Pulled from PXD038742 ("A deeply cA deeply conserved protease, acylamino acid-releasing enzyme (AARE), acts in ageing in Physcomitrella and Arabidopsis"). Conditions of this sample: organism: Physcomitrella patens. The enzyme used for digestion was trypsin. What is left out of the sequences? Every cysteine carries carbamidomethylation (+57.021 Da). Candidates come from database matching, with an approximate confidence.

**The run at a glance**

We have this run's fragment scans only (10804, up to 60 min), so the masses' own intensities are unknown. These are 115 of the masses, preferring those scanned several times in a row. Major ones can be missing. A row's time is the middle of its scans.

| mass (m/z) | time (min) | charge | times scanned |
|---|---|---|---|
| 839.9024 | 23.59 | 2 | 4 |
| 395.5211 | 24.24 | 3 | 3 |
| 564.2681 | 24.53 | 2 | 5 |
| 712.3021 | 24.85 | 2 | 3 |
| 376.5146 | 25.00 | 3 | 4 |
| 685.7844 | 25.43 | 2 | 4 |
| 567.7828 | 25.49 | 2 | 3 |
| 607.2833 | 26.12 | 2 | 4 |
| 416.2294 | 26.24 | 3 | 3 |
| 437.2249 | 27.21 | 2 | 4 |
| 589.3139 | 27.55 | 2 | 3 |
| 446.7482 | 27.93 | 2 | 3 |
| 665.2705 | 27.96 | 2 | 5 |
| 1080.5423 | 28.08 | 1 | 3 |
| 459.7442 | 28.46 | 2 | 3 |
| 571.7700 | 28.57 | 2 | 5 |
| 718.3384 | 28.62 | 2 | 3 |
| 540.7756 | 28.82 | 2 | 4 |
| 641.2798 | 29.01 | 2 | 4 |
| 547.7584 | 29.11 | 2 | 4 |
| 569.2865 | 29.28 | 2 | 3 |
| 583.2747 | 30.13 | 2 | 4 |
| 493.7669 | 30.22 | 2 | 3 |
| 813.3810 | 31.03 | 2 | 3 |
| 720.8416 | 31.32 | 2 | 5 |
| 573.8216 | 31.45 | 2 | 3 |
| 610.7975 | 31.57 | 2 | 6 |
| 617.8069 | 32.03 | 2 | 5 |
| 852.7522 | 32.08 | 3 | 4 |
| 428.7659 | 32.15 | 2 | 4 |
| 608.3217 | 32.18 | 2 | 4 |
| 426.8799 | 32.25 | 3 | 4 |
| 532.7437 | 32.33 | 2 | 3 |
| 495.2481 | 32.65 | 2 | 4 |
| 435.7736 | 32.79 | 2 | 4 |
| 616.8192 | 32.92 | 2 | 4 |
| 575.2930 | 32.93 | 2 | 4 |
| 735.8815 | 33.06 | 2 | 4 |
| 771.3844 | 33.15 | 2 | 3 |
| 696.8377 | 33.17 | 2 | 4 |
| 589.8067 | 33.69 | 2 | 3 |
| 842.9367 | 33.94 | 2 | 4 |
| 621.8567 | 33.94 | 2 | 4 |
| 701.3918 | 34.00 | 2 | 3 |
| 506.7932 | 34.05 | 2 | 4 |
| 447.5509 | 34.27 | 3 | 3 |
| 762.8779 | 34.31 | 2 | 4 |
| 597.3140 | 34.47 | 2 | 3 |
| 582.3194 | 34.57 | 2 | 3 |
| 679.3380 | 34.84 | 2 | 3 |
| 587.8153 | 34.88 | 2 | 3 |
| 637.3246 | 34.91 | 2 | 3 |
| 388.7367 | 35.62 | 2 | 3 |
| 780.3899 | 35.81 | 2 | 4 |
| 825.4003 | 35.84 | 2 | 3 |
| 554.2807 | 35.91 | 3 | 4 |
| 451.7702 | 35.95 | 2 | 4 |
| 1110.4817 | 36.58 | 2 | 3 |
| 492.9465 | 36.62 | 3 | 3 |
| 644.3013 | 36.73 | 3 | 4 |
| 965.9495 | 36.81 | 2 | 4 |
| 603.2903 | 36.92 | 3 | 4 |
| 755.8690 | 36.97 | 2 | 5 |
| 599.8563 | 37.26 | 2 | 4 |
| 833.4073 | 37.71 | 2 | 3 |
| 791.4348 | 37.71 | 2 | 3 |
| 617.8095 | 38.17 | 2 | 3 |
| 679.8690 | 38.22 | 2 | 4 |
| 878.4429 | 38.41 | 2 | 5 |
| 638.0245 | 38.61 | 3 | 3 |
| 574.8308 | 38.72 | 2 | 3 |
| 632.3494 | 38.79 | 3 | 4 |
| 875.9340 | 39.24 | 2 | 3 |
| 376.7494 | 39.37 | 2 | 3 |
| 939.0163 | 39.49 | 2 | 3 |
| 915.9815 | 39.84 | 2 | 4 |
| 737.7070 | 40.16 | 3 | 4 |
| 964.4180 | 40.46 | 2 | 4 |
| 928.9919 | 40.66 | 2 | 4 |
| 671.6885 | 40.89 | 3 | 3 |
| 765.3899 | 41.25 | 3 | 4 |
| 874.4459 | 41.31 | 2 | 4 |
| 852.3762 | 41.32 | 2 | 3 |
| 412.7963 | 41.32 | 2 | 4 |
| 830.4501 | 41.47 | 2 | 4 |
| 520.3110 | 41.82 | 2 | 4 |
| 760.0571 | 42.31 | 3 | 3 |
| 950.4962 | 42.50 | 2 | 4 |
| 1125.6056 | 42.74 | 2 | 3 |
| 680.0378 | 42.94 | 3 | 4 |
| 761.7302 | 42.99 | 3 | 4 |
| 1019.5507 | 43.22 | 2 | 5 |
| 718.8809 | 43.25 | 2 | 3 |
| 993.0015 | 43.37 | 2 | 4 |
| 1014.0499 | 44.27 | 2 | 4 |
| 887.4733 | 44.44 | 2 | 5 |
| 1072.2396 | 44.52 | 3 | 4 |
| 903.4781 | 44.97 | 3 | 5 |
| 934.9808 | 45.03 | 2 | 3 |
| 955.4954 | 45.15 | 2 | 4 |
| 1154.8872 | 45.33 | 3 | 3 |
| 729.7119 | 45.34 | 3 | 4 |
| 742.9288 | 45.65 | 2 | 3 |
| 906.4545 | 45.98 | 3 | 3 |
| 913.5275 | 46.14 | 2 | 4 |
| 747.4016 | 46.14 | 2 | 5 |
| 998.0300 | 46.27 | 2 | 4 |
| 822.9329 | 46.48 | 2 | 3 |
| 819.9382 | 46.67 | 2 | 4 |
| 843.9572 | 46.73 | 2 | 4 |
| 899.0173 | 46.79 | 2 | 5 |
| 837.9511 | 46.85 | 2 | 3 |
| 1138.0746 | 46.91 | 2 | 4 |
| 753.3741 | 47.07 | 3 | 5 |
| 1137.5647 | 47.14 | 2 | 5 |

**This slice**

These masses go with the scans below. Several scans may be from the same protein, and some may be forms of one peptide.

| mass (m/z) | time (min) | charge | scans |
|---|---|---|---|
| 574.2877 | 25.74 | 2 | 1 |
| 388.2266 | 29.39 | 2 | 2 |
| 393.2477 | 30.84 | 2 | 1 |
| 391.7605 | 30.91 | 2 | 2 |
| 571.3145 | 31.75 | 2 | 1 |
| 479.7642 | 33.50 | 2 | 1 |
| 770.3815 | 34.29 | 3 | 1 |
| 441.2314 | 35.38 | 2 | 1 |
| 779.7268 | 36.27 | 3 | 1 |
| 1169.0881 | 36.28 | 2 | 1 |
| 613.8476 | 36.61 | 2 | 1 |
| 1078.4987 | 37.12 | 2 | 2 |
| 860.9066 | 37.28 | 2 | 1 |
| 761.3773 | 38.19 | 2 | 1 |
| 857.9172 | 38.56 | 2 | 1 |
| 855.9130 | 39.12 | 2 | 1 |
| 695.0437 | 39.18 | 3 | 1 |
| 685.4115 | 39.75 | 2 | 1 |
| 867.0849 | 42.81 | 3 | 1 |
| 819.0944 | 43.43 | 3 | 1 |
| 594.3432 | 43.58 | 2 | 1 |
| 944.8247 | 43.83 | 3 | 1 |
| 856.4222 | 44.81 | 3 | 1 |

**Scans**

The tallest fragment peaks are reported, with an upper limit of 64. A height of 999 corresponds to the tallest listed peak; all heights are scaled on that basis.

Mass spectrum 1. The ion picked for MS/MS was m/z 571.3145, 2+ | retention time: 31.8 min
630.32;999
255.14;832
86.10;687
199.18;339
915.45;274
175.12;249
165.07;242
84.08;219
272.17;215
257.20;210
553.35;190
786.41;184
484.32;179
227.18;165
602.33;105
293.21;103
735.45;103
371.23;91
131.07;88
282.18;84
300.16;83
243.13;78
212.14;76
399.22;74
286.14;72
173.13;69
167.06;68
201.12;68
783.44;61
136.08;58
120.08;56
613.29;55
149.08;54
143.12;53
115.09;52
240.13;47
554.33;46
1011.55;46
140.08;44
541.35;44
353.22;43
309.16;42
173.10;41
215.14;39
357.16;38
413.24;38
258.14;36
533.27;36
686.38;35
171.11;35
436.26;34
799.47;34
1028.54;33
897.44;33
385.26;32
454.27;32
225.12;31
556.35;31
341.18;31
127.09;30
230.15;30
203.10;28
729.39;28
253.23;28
Ion assignments:
y6	630.32
imm. L/I	86.10
a2	199.18
y9	915.45
y1	175.12
y8	786.41
b2	227.18
int LEG	300.16
int LE	243.13
int LEGV	399.22
int EGV	286.14
y6-NH3	613.29
int LE-CO	215.14
b4	413.24
y5	533.27
y10	1028.54
y9-H2O	897.44
y7	729.39
Peptide call: ILEGVPGTAER
Est. probability: 99%
Protein: K Homology domain-containing protein (LOC112291554, A0A7I4AT03, Physcomitrium patens)

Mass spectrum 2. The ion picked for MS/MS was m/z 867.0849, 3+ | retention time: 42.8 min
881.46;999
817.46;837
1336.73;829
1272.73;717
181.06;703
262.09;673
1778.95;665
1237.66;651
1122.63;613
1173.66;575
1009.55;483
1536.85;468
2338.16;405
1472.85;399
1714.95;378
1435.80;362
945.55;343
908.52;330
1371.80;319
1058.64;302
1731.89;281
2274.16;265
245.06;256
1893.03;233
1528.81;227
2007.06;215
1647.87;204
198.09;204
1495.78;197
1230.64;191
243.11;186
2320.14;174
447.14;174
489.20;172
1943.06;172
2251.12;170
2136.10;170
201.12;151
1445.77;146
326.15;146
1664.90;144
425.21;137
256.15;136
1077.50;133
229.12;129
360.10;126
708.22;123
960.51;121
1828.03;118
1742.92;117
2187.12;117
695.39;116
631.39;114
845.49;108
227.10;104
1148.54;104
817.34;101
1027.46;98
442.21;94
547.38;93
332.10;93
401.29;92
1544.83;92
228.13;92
Ion assignments:
y7	881.46
y7-CH4SO	817.46
y11	1336.73
y11-CH4SO	1272.73
b2	262.09
y15	1778.95
y10	1237.66
y9	1122.63
y10-CH4SO	1173.66
y8	1009.55
y13	1536.85
y20	2338.16
y13-CH4SO	1472.85
y15-CH4SO	1714.95
y12	1435.80
y8-CH4SO	945.55
y12-CH4SO	1371.80
y9-CH4SO	1058.64
y20-CH4SO	2274.16
y17	2007.06
y14-NH3	1647.87
b2-CH4SO	198.09
int NQ	243.11
y20-H2O	2320.14
int SDED	447.14
y17-CH4SO	1943.06
y19	2251.12
y18	2136.10
int TV	201.12
y14	1664.90
int DI	229.12
int DED	360.10
b6	708.22
y16-CH4SO	1828.03
y19-CH4SO	2187.12
y5	695.39
y5-CH4SO	631.39
y3	401.29
int IN	228.13
Peptide call: NM(ox)SDEDINQTVVDLKGEM(ox)FLLR
Est. probability: 99%
Protein: Large ribosomal subunit protein uL29c (LOC112292477, A0A2K1JDX7, Physcomitrium patens)

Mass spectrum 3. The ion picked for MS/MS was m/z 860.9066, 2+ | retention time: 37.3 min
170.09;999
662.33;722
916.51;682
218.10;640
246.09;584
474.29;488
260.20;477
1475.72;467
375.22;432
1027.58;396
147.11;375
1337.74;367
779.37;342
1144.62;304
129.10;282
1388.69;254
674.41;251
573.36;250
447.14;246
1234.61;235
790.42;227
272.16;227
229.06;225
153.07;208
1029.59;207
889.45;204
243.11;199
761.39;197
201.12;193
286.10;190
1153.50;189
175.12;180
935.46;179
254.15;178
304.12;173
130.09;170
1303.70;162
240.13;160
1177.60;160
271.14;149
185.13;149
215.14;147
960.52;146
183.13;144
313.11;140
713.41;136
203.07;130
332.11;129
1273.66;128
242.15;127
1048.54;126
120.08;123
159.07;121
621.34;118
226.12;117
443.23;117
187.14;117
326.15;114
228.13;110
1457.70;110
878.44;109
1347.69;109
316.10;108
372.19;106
Ion assignments:
y8	916.51
a2	218.10
b2	246.09
y4	474.29
y2	260.20
y13	1475.72
y3	375.22
y1	147.11
y10	1144.62
y1-H2O	129.10
y12	1388.69
y6	674.41
y5	573.36
int SDED	447.14
b2-NH3	229.06
y9	1029.59
y1-NH3	130.09
int SDE	332.11
y11	1273.66
y13-H2O	1457.70
b3-NH3	316.10
Peptide call: NMSDEDINQTVVDLK
Est. probability: 99%
Protein: Large ribosomal subunit protein uL29c (LOC112292477, A0A2K1JDX7, Physcomitrium patens)

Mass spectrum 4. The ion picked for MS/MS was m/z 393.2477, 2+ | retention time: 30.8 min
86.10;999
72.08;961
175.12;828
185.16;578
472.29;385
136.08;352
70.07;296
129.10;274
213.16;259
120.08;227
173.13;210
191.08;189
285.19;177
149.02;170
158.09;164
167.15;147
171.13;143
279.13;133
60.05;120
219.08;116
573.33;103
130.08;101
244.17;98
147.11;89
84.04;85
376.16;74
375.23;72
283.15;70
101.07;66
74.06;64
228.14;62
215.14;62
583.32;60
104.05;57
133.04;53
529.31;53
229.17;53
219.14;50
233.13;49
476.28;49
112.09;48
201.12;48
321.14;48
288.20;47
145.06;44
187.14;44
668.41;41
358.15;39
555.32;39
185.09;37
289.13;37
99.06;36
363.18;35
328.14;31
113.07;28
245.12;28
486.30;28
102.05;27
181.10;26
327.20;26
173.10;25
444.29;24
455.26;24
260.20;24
Ion assignments:
imm. L/I	86.10
imm. V	72.08
y1	175.12
a2	185.16
y4	472.29
imm. P	70.07
b2	213.16
int SL-CO	173.13
y1-NH3	158.09
y5	573.33
y3	375.23
imm. T	74.06
y4-NH3++	228.14
int LT	215.14
imm. R-NH3	112.09
int SL	201.12
y2	288.20
int LT-CO	187.14
y6-H2O	668.41
y5-H2O	555.32
int PS	185.09
y4-NH3	455.26
Peptide call: VLTPSLR
Est. probability: 98%
Protein: Rieske domain-containing protein (LOC112283070, A0A2K1KEX8, Physcomitrium patens)

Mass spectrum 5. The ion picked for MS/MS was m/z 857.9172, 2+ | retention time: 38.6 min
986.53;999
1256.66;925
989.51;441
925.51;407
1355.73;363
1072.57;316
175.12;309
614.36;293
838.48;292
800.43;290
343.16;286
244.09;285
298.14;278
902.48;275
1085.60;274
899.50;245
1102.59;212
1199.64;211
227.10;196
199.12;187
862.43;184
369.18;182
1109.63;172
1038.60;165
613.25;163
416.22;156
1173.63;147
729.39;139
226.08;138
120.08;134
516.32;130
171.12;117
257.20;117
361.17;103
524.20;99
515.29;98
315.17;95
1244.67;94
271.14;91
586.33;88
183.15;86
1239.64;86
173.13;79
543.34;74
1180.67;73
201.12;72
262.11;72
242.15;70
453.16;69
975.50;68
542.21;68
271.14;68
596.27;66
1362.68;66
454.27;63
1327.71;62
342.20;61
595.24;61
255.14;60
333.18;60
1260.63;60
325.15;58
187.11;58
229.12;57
Ion assignments:
y9	989.51
y9-CH4SO	925.51
y1	175.12
y8-CH4SO	838.48
y8	902.48
y10	1102.59
y11-CH4SO	1109.63
y10-CH4SO	1038.60
b6	613.25
y11	1173.63
b5-H2O	524.20
y12	1244.67
y12-CH4SO	1180.67
b4-H2O	453.16
b5	542.21
b6-H2O	595.24
Peptide call: EDPEAAISPAM(ox)EGLLR
Est. probability: 90%
Protein: K Homology domain-containing protein (LOC112291554, A0A7I4AT03, Physcomitrium patens)

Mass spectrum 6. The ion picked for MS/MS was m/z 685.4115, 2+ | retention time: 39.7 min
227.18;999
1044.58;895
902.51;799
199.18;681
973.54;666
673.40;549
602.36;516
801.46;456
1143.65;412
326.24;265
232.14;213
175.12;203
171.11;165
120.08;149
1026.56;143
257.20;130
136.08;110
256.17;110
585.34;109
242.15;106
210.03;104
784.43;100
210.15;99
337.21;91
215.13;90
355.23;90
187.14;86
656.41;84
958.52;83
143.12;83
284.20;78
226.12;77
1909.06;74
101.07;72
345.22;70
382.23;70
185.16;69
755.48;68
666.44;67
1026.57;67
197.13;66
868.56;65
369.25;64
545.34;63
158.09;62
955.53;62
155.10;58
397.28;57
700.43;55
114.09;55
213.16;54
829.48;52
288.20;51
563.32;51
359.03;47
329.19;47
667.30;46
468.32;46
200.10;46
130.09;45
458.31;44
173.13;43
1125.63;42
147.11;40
Ion assignments:
b2	227.18
y11	1044.58
y9	902.51
a2	199.18
y10	973.54
y7	673.40
y6	602.36
y8	801.46
y12	1143.65
b3	326.24
y2	232.14
y1	175.12
int VA	171.11
y6-NH3	585.34
int VAA	242.15
y8-NH3	784.43
int LVAA	355.23
int VA-CO	143.12
int LVA	284.20
imm. Q	101.07
y3	345.22
int LV-CO	185.16
y11-H2O	1026.57
y5	545.34
y1-NH3	158.09
y10-H2O	955.53
b4	397.28
int LV	213.16
y12-H2O++	563.32
b5	468.32
int QA	200.10
y4	458.31
y12-H2O	1125.63
Peptide call: LLVAATQAGSLIGR
Est. probability: 99%
Protein: K Homology domain-containing protein (LOC112291554, A0A7I4AT03, Physcomitrium patens)

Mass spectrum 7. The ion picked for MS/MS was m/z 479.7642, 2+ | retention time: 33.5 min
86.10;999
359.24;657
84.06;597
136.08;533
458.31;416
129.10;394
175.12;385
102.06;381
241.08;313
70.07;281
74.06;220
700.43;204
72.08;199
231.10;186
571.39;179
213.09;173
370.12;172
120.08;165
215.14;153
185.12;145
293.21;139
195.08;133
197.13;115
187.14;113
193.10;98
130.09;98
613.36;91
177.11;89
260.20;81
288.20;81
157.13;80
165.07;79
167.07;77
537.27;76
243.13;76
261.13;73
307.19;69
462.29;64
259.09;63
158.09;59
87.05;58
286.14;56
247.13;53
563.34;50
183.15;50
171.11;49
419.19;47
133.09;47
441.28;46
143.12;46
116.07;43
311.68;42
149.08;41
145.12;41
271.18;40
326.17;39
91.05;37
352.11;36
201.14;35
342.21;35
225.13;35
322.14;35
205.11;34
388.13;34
Ion assignments:
imm. L/I	86.10
y3	359.24
y4	458.31
y1	175.12
a1	102.06
b2-H2O	241.08
y6	700.43
imm. V	72.08
a2	231.10
y5	571.39
b3-H2O	370.12
int EL-CO	215.14
y2	288.20
int EL	243.13
b2	259.09
y1-NH3	158.09
int VA	171.11
y4-NH3	441.28
int VA-CO	143.12
y2-NH3	271.18
y3-NH3	342.21
b3	388.13
Peptide call: EEELVAIR
Est. probability: 98%
Protein: Large ribosomal subunit protein uL29c (LOC112292477, A0A2K1JDX7, Physcomitrium patens)

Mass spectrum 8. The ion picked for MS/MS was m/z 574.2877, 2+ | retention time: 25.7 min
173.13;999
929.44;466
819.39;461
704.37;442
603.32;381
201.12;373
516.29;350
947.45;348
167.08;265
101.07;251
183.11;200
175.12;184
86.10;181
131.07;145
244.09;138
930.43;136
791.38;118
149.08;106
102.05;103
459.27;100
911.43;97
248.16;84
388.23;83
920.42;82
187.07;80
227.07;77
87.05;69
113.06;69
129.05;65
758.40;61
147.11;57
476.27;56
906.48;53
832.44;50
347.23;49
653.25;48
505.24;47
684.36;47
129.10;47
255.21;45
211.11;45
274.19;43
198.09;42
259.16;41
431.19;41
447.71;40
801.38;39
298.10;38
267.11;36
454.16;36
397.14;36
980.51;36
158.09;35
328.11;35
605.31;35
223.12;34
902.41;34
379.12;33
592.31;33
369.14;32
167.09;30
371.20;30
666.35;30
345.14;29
Ion assignments:
a2	173.13
y9-H2O	929.44
y8	819.39
y7	704.37
y6	603.32
b2	201.12
y5	516.29
y9	947.45
imm. Q	101.07
b2-H2O	183.11
y1	175.12
imm. L/I	86.10
int QD	244.09
y9-NH3	930.43
y4	459.27
y3	388.23
y2	274.19
y8-H2O	801.38
y1-NH3	158.09
y3-NH3	371.20
int QDT	345.14
Peptide call: SIQDTSGANVR
Est. probability: 99%
Protein: K Homology domain-containing protein (LOC112291554, A0A7I4AT03, Physcomitrium patens)
Likely co-fragmented peptide: EVEGEEEVTK/2 at m/z 574.77, with y1 147.11, y2 248.16, y3 347.23, y4 476.27, y5 605.31, y7 791.38, y8 920.42

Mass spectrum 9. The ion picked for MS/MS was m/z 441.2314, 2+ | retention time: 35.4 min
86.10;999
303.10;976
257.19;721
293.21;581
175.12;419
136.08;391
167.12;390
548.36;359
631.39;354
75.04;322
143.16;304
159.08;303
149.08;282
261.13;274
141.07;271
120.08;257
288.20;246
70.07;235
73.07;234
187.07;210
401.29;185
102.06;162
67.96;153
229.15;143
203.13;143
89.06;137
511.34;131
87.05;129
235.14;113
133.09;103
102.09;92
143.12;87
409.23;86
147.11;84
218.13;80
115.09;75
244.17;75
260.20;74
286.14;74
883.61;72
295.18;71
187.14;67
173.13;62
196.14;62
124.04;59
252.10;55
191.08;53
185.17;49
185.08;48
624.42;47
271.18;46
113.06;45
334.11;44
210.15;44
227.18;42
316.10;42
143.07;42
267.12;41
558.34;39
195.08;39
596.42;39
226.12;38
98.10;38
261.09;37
Ion assignments:
imm. L/I	86.10
y1	175.12
y4	548.36
y5-CH4SO	631.39
a2	159.08
imm. F	120.08
y2	288.20
b2	187.07
y3	401.29
imm. E	102.06
p-CH4SO++	409.23
y2-NH3	271.18
b3	334.11
b3-H2O	316.10
Peptide call: GEM(ox)FLLR
Est. probability: 99%
Protein: Large ribosomal subunit protein uL29c (LOC112292477, A0A2K1JDX7, Physcomitrium patens)

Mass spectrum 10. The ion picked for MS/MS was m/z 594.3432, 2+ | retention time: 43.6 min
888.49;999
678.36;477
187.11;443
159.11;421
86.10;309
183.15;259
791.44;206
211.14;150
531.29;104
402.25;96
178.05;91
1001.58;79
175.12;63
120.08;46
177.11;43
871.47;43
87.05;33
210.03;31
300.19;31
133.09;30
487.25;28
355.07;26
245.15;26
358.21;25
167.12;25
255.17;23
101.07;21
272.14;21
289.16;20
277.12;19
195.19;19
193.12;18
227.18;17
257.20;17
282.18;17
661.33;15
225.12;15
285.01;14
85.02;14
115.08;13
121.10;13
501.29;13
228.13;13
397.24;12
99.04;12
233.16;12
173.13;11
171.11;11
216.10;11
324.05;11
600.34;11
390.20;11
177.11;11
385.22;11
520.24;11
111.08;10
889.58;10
Ion assignments:
y7	888.49
y5	678.36
b2	187.11
a2	159.11
imm. L/I	86.10
int LP-CO	183.15
y6	791.44
int LP	211.14
y4	531.29
y3	402.25
y8	1001.58
y1	175.12
imm. F	120.08
y7-NH3	871.47
b3	300.19
int PLFE	487.25
int PLF	358.21
y2-NH3	272.14
y2	289.16
int FE	277.12
b3-H2O	282.18
y5-NH3	661.33
y8++	501.29
int LN	228.13
b4	397.24
int PLFEL	600.34
int LFE	390.20
y3-NH3	385.22
Peptide call: SVLPLFELNR
Est. probability: 99%
Protein: K Homology domain-containing protein (LOC112291554, A0A7I4AT03, Physcomitrium patens)

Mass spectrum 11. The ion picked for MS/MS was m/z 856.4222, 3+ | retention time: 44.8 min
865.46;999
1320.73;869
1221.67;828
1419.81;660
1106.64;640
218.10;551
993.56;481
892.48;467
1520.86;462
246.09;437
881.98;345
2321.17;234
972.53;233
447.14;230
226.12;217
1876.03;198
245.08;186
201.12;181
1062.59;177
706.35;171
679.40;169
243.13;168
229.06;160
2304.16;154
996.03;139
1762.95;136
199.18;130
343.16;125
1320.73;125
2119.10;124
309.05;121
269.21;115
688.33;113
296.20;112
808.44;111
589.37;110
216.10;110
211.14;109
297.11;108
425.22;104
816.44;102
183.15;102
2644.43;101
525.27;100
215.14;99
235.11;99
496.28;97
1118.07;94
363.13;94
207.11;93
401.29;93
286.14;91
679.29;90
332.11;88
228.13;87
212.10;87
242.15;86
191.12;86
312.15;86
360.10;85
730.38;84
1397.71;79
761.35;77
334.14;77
Against scan 3, the neutral mass is about 846.45 Da heavier. Shared peaks include that scan's b2. Moved by the same mass: scan 3's y1 to 993.56 (y8 here), y2 to 1106.64 (y9 here), y3 to 1221.67 (y10 here), y4 to 1320.73 (y11 here), y5 to 1419.81 (y12 here).
Ion assignments:
y7	865.46
y11	1320.73
y10	1221.67
y12	1419.81
y9	1106.64
a2	218.10
y8	993.56
y13	1520.86
b2	246.09
y15++	881.98
int SDED	447.14
y16	1876.03
int DE	245.08
int TV	201.12
y5	679.40
b2-NH3	229.06
y20-H2O	2304.16
y17++	996.03
y15	1762.95
int DIN	343.16
y6	808.44
y14-NH3++	816.44
y19++	1118.07
y3	401.29
int SDE	332.11
int IN	228.13
int DED	360.10
Peptide call: NMSDEDINQTVVDLKGEMFLLR
Est. probability: 99%
Protein: Large ribosomal subunit protein uL29c (LOC112292477, A0A2K1JDX7, Physcomitrium patens)

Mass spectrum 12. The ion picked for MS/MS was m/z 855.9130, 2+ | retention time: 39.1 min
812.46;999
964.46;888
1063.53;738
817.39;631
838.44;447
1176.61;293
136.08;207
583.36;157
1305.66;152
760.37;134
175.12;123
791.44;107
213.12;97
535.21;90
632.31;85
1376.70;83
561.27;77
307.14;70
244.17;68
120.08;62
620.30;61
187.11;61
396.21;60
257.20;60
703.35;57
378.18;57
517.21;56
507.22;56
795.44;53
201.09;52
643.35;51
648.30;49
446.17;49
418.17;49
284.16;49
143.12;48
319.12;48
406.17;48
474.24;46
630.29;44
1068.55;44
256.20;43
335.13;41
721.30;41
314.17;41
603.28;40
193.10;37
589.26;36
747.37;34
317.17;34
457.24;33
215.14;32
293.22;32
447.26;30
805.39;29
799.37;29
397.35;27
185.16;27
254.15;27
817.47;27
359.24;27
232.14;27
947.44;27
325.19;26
Ion assignments:
y11	964.46
y12	1063.53
y10	817.39
y13	1176.61
imm. Y	136.08
y14	1305.66
y9	760.37
y1	175.12
b6	535.21
y7	632.31
y15	1376.70
y6	561.27
a4	307.14
imm. F	120.08
a7	620.30
y8	703.35
a5	378.18
b6-H2O	517.21
a6	507.22
int AE	201.09
b7	648.30
b5	406.17
y5	474.24
b7-H2O	630.29
b4	335.13
int AEI	314.17
b8	747.37
y2	232.14
y11-NH3	947.44
Peptide call: GGGYAEIVFGGAASGNAGR
Est. probability: 99%
Protein: Rieske domain-containing protein (LOC112283070, A0A2K1KEX8, Physcomitrium patens)

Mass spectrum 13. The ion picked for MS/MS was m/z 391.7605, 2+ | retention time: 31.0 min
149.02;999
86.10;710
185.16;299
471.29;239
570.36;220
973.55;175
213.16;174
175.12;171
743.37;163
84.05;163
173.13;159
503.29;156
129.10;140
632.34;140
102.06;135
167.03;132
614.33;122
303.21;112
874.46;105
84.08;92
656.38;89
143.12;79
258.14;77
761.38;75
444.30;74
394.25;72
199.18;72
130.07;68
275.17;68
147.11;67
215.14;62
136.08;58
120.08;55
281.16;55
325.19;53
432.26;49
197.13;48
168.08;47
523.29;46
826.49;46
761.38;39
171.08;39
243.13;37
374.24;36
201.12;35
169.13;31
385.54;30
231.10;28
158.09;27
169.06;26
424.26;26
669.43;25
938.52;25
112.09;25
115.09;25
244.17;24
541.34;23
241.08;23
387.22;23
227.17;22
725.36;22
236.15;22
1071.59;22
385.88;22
Ion assignments:
imm. L/I	86.10
a2	185.16
y4	471.29
y5	570.36
b2	213.16
imm. Q-NH3	84.05
y1-H2O	129.10
imm. K-NH3	84.08
y2-NH3	258.14
y2	275.17
y1	147.11
int PVQ	325.19
y3	374.24
int VPVQ	424.26
y6	669.43
y4++	236.15
Peptide call: LVVPVQK
Est. probability: 99%
Protein: K Homology domain-containing protein (LOC112291554, A0A7I4AT03, Physcomitrium patens)

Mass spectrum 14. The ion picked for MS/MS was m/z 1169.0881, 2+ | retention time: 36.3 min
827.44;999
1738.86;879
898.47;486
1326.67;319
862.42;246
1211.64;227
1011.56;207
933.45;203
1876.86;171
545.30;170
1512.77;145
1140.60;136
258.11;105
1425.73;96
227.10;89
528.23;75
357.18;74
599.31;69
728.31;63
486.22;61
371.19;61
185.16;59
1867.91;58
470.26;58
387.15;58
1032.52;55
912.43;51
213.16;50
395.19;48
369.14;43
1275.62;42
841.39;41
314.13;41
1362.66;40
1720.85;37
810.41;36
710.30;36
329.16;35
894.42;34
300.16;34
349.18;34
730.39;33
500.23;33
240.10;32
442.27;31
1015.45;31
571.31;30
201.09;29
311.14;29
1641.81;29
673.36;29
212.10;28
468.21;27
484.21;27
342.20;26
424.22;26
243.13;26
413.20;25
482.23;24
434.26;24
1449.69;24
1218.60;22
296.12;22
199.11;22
Ion assignments:
y9	827.44
y18	1738.86
y10	898.47
y14	1326.67
y13	1211.64
y11	1011.56
y5	545.30
y16	1512.77
y12	1140.60
int EGA	258.11
y15	1425.73
int EP	227.10
int PESVD	528.23
b6	599.31
int IEGA	371.19
a2	185.16
y19	1867.91
b5	470.26
int EGAE	387.15
b9	912.43
b2	213.16
int PES	314.13
y18-H2O	1720.85
y9-NH3	810.41
b9-H2O	894.42
int IEG	300.16
y3	349.18
y8	730.39
int EGA-H2O	240.10
a5	442.27
a6	571.31
int AE	201.09
y17	1641.81
y7	673.36
int PGG	212.10
b3	342.20
int IE	243.13
int PESV	413.20
int PES-H2O	296.12
int EP-CO	199.11
Peptide call: VIEGAEPESVDAEIAPGGAPVSSR
Est. probability: 99%
Protein: K Homology domain-containing protein (LOC112291554, A0A7I4AT03, Physcomitrium patens)

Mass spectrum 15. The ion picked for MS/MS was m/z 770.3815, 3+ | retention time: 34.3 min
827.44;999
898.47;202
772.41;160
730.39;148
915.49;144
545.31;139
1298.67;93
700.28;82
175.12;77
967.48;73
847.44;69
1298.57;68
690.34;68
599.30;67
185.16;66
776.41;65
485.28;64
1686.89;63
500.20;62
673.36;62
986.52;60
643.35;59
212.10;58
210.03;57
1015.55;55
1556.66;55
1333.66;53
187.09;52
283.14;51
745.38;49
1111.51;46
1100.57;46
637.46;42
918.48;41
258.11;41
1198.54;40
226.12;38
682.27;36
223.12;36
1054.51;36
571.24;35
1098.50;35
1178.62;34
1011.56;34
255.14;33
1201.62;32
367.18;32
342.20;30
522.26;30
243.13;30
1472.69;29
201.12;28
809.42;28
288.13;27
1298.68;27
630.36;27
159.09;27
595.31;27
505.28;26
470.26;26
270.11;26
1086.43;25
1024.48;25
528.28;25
Ion assignments:
y9	827.44
y10	898.47
y8	730.39
y5	545.31
y1	175.12
b13	1298.57
y15-H2O++	690.34
b6	599.30
a2	185.16
int PESAD	500.20
y7	673.36
int PGG	212.10
int APGG	283.14
int EGA	258.11
int APG	226.12
int PESADA	571.24
b11	1098.50
y11	1011.56
y9-H2O	809.42
b5	470.26
y5-NH3	528.28
Peptide call: VIEGAEPESADAEIAPGGAPVSSR
Est. probability: 90%
Protein: a variant or close relative of K Homology domain-containing protein (LOC112291554, A0A7I4AT03, Physcomitrium patens)

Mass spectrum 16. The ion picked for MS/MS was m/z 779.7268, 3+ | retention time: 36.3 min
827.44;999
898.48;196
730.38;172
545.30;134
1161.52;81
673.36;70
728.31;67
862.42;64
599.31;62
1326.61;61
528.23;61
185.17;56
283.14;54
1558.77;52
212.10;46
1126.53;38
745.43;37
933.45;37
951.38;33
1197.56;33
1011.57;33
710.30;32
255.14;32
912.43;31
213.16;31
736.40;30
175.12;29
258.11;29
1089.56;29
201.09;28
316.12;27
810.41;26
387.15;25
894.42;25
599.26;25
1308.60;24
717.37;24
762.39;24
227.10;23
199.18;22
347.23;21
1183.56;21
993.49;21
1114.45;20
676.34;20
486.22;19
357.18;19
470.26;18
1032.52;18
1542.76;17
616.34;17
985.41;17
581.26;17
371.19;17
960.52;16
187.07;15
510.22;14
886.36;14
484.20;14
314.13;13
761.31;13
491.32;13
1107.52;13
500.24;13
The same neutral mass as scan 14, at another charge and at about the same time. Shared peaks include scan 14's b5, b6, b9, y5, y7, y8, y9 and y10.
Ion assignments:
y9	827.44
y10	898.48
y8	730.38
y5	545.30
y7	673.36
b6	599.31
b13	1326.61
int PESVD	528.23
a2	185.17
int APGG	283.14
int PGG	212.10
b11	1126.53
b12	1197.56
b9	912.43
b2	213.16
y1	175.12
int EGA	258.11
int AE	201.09
int DAE	316.12
y9-NH3	810.41
int EGAE	387.15
b9-H2O	894.42
b13-H2O	1308.60
int EP	227.10
b10-H2O	993.49
b5	470.26
y6	616.34
int IEGA	371.19
int EG	187.07
int PES	314.13
Peptide call: VIEGAEPESVDAEIAPGGAPVSSR
Est. probability: 99%
Protein: K Homology domain-containing protein (LOC112291554, A0A7I4AT03, Physcomitrium patens)

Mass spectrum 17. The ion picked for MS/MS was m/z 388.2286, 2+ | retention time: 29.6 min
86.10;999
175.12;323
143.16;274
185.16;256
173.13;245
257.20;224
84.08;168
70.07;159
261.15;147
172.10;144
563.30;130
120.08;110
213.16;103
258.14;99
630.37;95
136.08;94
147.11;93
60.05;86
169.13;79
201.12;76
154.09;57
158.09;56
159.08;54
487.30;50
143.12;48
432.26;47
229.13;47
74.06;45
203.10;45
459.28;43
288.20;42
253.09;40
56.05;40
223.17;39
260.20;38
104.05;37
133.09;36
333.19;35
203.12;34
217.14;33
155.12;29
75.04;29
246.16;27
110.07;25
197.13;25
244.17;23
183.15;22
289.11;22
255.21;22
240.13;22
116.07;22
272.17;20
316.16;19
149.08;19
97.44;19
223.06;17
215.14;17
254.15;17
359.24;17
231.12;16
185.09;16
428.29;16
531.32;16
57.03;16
Ion assignments:
imm. L/I	86.10
y1	175.12
a2	185.16
y5	563.30
b2	213.16
int VSA	258.14
y1-NH3	158.09
y4	432.26
y2-NH3	229.13
imm. M	104.05
y3	333.19
y2	246.16
int VSA-H2O	240.13
y3-NH3	316.16
Peptide call: IVMVSAR
Est. probability: 80%
Protein: K Homology domain-containing protein (LOC112291554, A0A7I4AT03, Physcomitrium patens), if the peptide is right

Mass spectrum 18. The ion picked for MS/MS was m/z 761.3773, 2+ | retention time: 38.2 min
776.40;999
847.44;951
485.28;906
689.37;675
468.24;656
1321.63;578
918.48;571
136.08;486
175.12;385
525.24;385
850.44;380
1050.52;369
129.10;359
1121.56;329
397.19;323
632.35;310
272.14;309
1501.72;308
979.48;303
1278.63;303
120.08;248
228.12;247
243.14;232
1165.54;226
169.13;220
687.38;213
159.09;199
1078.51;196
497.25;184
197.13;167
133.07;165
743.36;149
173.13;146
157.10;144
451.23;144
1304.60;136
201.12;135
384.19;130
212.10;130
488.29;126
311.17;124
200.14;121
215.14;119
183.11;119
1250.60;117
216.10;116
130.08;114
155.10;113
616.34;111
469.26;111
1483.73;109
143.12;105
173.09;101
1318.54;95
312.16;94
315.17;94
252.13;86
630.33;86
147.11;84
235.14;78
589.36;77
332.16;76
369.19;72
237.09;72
Ion assignments:
imm. Y	136.08
y1	175.12
y7	850.44
y9	1050.52
y10	1121.56
y8	979.48
y6	687.38
y11	1250.60
y5	616.34
Peptide call: TGLEAAEYAAELQR
Est. probability: 85%
Protein: Glutamyl-tRNA(Gln) amidotransferase subunit B, chloroplastic/mitochondrial (GATB, A9TWD9, Physcomitrium patens)

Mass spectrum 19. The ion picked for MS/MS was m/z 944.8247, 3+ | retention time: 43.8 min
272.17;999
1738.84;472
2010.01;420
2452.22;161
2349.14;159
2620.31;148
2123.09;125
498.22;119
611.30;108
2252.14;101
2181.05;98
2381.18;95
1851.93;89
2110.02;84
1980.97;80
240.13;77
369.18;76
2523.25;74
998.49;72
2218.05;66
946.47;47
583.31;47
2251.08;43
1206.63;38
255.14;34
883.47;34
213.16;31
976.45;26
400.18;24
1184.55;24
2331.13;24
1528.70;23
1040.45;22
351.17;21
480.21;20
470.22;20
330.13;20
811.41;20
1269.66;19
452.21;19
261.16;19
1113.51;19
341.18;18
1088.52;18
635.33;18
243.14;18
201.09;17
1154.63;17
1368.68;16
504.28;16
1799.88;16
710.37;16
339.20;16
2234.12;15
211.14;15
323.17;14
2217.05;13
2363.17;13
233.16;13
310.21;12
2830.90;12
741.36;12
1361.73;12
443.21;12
Ion assignments:
y2	272.17
y18	2010.01
y22	2452.22
y24	2620.31
y19	2123.09
int PAAEE	498.22
int PAAEEL	611.30
y20	2252.14
y21	2381.18
int PAA	240.13
int PAAE	369.18
y23	2523.25
y2-NH3	255.14
b2	213.16
int VQGD	400.18
int AEE	330.13
y11	1269.66
y11++	635.33
int AE	201.09
y10	1154.63
y16	1799.88
b7	710.37
y20-H2O	2234.12
int LP	211.14
y21-H2O	2363.17
b3	310.21
int AEEL	443.21
Peptide call: VLPAAEELPLCALADDRVVEVQGDPR
Est. probability: 90%
Protein: K Homology domain-containing protein (LOC112291554, A0A7I4AT03, Physcomitrium patens)

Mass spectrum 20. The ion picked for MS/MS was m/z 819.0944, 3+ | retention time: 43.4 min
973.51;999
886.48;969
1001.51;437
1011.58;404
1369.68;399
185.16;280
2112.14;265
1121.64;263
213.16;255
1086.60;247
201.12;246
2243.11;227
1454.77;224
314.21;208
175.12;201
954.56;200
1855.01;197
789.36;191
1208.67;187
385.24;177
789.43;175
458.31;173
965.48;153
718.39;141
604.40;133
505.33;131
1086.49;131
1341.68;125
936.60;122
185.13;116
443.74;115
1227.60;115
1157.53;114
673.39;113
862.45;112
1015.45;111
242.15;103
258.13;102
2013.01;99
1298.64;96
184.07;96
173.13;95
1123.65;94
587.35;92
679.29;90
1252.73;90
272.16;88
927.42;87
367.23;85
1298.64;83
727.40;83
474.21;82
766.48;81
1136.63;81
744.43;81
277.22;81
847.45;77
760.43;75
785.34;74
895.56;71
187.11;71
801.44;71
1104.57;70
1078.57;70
Ion assignments:
y9	973.51
b8	886.48
b9	1001.51
b13	1369.68
a2	185.16
b2	213.16
y10	1086.60
int IS	201.12
y21	2243.11
y14	1454.77
y1	175.12
y7	789.43
y4	458.31
y6	718.39
a13	1341.68
int AI	185.13
b8++	443.74
b11	1227.60
y19	2013.01
b12	1298.64
int IS-CO	173.13
y5	587.35
int VS	187.11
Peptide call: IVMVSAREDPEAAISPAMEGLLR
Est. probability: 99%
Protein: K Homology domain-containing protein (LOC112291554, A0A7I4AT03, Physcomitrium patens)

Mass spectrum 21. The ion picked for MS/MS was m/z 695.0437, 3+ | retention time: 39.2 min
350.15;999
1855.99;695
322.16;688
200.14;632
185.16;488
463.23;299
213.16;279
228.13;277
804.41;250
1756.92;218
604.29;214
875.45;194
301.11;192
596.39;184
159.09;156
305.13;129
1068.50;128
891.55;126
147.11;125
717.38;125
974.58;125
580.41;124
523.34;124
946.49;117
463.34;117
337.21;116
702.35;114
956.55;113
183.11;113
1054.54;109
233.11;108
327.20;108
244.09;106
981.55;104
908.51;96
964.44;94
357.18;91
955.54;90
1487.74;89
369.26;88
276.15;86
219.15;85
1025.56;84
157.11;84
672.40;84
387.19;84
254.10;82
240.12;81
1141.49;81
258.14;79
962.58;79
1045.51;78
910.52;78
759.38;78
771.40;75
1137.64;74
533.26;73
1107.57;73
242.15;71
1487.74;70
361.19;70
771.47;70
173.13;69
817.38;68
Ion assignments:
y17	1855.99
a2	200.14
b2	228.13
y7	804.41
y16	1756.92
y5	604.29
y8	875.45
b5	596.39
y1	147.11
y6	717.38
b9	974.58
y9	946.49
b3	327.20
y14	1487.74
int VIR	369.26
y2	276.15
y3-NH3	387.19
y2-H2O	258.14
b10	1137.64
y4	533.26
Peptide call: NIVIRPPPSYAASLAEQEK
Est. probability: 99%
Protein: Large ribosomal subunit protein uL29c (LOC112292477, A0A2K1JDX7, Physcomitrium patens)

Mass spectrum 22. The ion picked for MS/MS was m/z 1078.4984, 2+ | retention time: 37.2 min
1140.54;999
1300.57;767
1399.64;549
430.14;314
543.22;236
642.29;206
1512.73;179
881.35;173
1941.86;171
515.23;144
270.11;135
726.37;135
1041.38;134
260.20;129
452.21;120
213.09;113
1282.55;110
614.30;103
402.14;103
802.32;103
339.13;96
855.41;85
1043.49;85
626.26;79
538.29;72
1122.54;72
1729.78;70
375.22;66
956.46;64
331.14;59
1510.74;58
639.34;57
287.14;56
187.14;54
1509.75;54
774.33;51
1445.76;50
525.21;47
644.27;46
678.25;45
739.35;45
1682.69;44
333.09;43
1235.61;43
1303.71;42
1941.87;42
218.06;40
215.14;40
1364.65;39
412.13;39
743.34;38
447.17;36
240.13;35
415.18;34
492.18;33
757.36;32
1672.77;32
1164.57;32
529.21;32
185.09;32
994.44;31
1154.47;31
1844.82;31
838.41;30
Ion assignments:
y10	1140.54
y11	1300.57
y12	1399.64
int PDGC	430.14
int PDGCI	543.22
int PDGCIV	642.29
y13	1512.73
y17	1941.86
int PDG	270.11
y6	726.37
y2	260.20
int PD	213.09
y11-H2O	1282.55
y7	855.41
y9	1043.49
b6-H2O	626.26
y4	538.29
y10-H2O	1122.54
y15	1729.78
y3	375.22
y8	956.46
int GCI	331.14
y5	639.34
a2	187.14
b6	644.27
b7-H2O	739.35
int DGC	333.09
int GC	218.06
b2	215.14
int PSTE	415.18
b7	757.36
y14	1672.77
int PS	185.09
y16	1844.82
b8-H2O	838.41
Peptide call: LTPDGCIVCPSTESTYDLK
Est. probability: 99%
Protein: Rieske domain-containing protein (LOC112283070, A0A2K1KEX8, Physcomitrium patens)

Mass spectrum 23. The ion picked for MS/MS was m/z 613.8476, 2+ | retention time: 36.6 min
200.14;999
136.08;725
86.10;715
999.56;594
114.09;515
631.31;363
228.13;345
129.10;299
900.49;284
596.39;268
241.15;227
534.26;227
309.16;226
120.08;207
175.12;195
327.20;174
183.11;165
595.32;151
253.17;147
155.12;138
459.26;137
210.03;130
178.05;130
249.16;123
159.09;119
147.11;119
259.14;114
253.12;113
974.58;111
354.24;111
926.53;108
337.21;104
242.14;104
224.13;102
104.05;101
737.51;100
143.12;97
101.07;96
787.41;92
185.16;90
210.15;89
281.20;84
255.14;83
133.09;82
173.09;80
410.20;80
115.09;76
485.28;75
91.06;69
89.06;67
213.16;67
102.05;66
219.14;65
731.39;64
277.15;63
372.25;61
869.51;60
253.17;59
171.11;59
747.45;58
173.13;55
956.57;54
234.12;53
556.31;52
Relative to scan 21, the neutral mass is about 856.43 Da lighter. The peaks in common include scan 21's b2, b3, b5 and b9. Moved by the same mass: that scan's y14 to 631.31 (y6 here), y16 to 900.49 (y8 here), y17 to 999.56 (y9 here).
Ion assignments:
a2	200.14
imm. Y	136.08
imm. L/I	86.10
y9	999.56
y6	631.31
b2	228.13
y8	900.49
b5	596.39
y5	534.26
b3	327.20
y2	253.12
b9	974.58
y7	787.41
int IV-CO	185.16
int IV	213.16
b9-H2O	956.57
Peptide call: NIVIRPPPSYA
Est. probability: 99%
Protein: Large ribosomal subunit protein uL29c (LOC112292477, A0A2K1JDX7, Physcomitrium patens)

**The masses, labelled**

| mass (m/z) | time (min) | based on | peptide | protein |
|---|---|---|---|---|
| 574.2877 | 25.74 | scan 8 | SIQDTSGANVR | K Homology domain-containing protein (A0A7I4AT03) |
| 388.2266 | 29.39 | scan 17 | IVMVSAR (uncertain) | K Homology domain-containing protein (A0A7I4AT03), if the peptide is right |
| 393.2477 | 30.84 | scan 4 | VLTPSLR | Rieske domain-containing protein (A0A2K1KEX8) |
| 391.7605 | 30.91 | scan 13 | LVVPVQK | K Homology domain-containing protein (A0A7I4AT03) |
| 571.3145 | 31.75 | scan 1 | ILEGVPGTAER | K Homology domain-containing protein (A0A7I4AT03) |
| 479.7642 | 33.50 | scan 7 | EEELVAIR | Large ribosomal subunit protein uL29c (A0A2K1JDX7) |
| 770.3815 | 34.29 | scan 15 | VIEGAEPESADAEIAPGGAPVSSR | a variant or close relative of K Homology domain-containing protein (A0A7I4AT03) |
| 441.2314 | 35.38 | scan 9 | GEM(ox)FLLR | Large ribosomal subunit protein uL29c (A0A2K1JDX7) |
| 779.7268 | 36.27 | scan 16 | VIEGAEPESVDAEIAPGGAPVSSR | K Homology domain-containing protein (A0A7I4AT03) |
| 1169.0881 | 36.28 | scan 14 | VIEGAEPESVDAEIAPGGAPVSSR | K Homology domain-containing protein (A0A7I4AT03) |
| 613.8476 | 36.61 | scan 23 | NIVIRPPPSYA | Large ribosomal subunit protein uL29c (A0A2K1JDX7) |
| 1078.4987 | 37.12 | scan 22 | LTPDGCIVCPSTESTYDLK | Rieske domain-containing protein (A0A2K1KEX8) |
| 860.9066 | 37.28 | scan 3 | NMSDEDINQTVVDLK | Large ribosomal subunit protein uL29c (A0A2K1JDX7) |
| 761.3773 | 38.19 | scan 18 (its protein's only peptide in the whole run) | TGLEAAEYAAELQR | GATB (rests on one peptide) |
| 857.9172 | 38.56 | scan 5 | EDPEAAISPAM(ox)EGLLR | K Homology domain-containing protein (A0A7I4AT03) |
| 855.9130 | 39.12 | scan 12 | GGGYAEIVFGGAASGNAGR | Rieske domain-containing protein (A0A2K1KEX8) |
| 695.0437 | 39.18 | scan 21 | NIVIRPPPSYAASLAEQEK | Large ribosomal subunit protein uL29c (A0A2K1JDX7) |
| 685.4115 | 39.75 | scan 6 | LLVAATQAGSLIGR | K Homology domain-containing protein (A0A7I4AT03) |
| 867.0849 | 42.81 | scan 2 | NM(ox)SDEDINQTVVDLKGEM(ox)FLLR | Large ribosomal subunit protein uL29c (A0A2K1JDX7) |
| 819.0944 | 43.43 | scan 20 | IVMVSAREDPEAAISPAMEGLLR | K Homology domain-containing protein (A0A7I4AT03) |
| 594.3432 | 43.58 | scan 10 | SVLPLFELNR | K Homology domain-containing protein (A0A7I4AT03) |
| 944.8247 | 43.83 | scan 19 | VLPAAEELPLCALADDRVVEVQGDPR | K Homology domain-containing protein (A0A7I4AT03) |
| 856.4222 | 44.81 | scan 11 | NMSDEDINQTVVDLKGEMFLLR | Large ribosomal subunit protein uL29c (A0A2K1JDX7) |

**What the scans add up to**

- Scans 1, 5, 6, 8, 10, 13, 14, 15, 16, 19 and 20: 10 peptides of K Homology domain-containing protein (LOC112291554, A0A7I4AT03, Physcomitrium patens) or of its close relatives. Scan 17 may belong here too.
- Scans 2, 3, 7, 9, 11, 21 and 23: 6 peptides of Large ribosomal subunit protein uL29c (LOC112292477, A0A2K1JDX7, Physcomitrium patens). These scans cover residues 72-101 and 141-159 of its 160 residues.
- Scans 4, 12 and 22: 3 peptides of Rieske domain-containing protein (LOC112283070, A0A2K1KEX8, Physcomitrium patens). These scans cover residues 143-161, 177-183 and 203-221 of its 296 residues.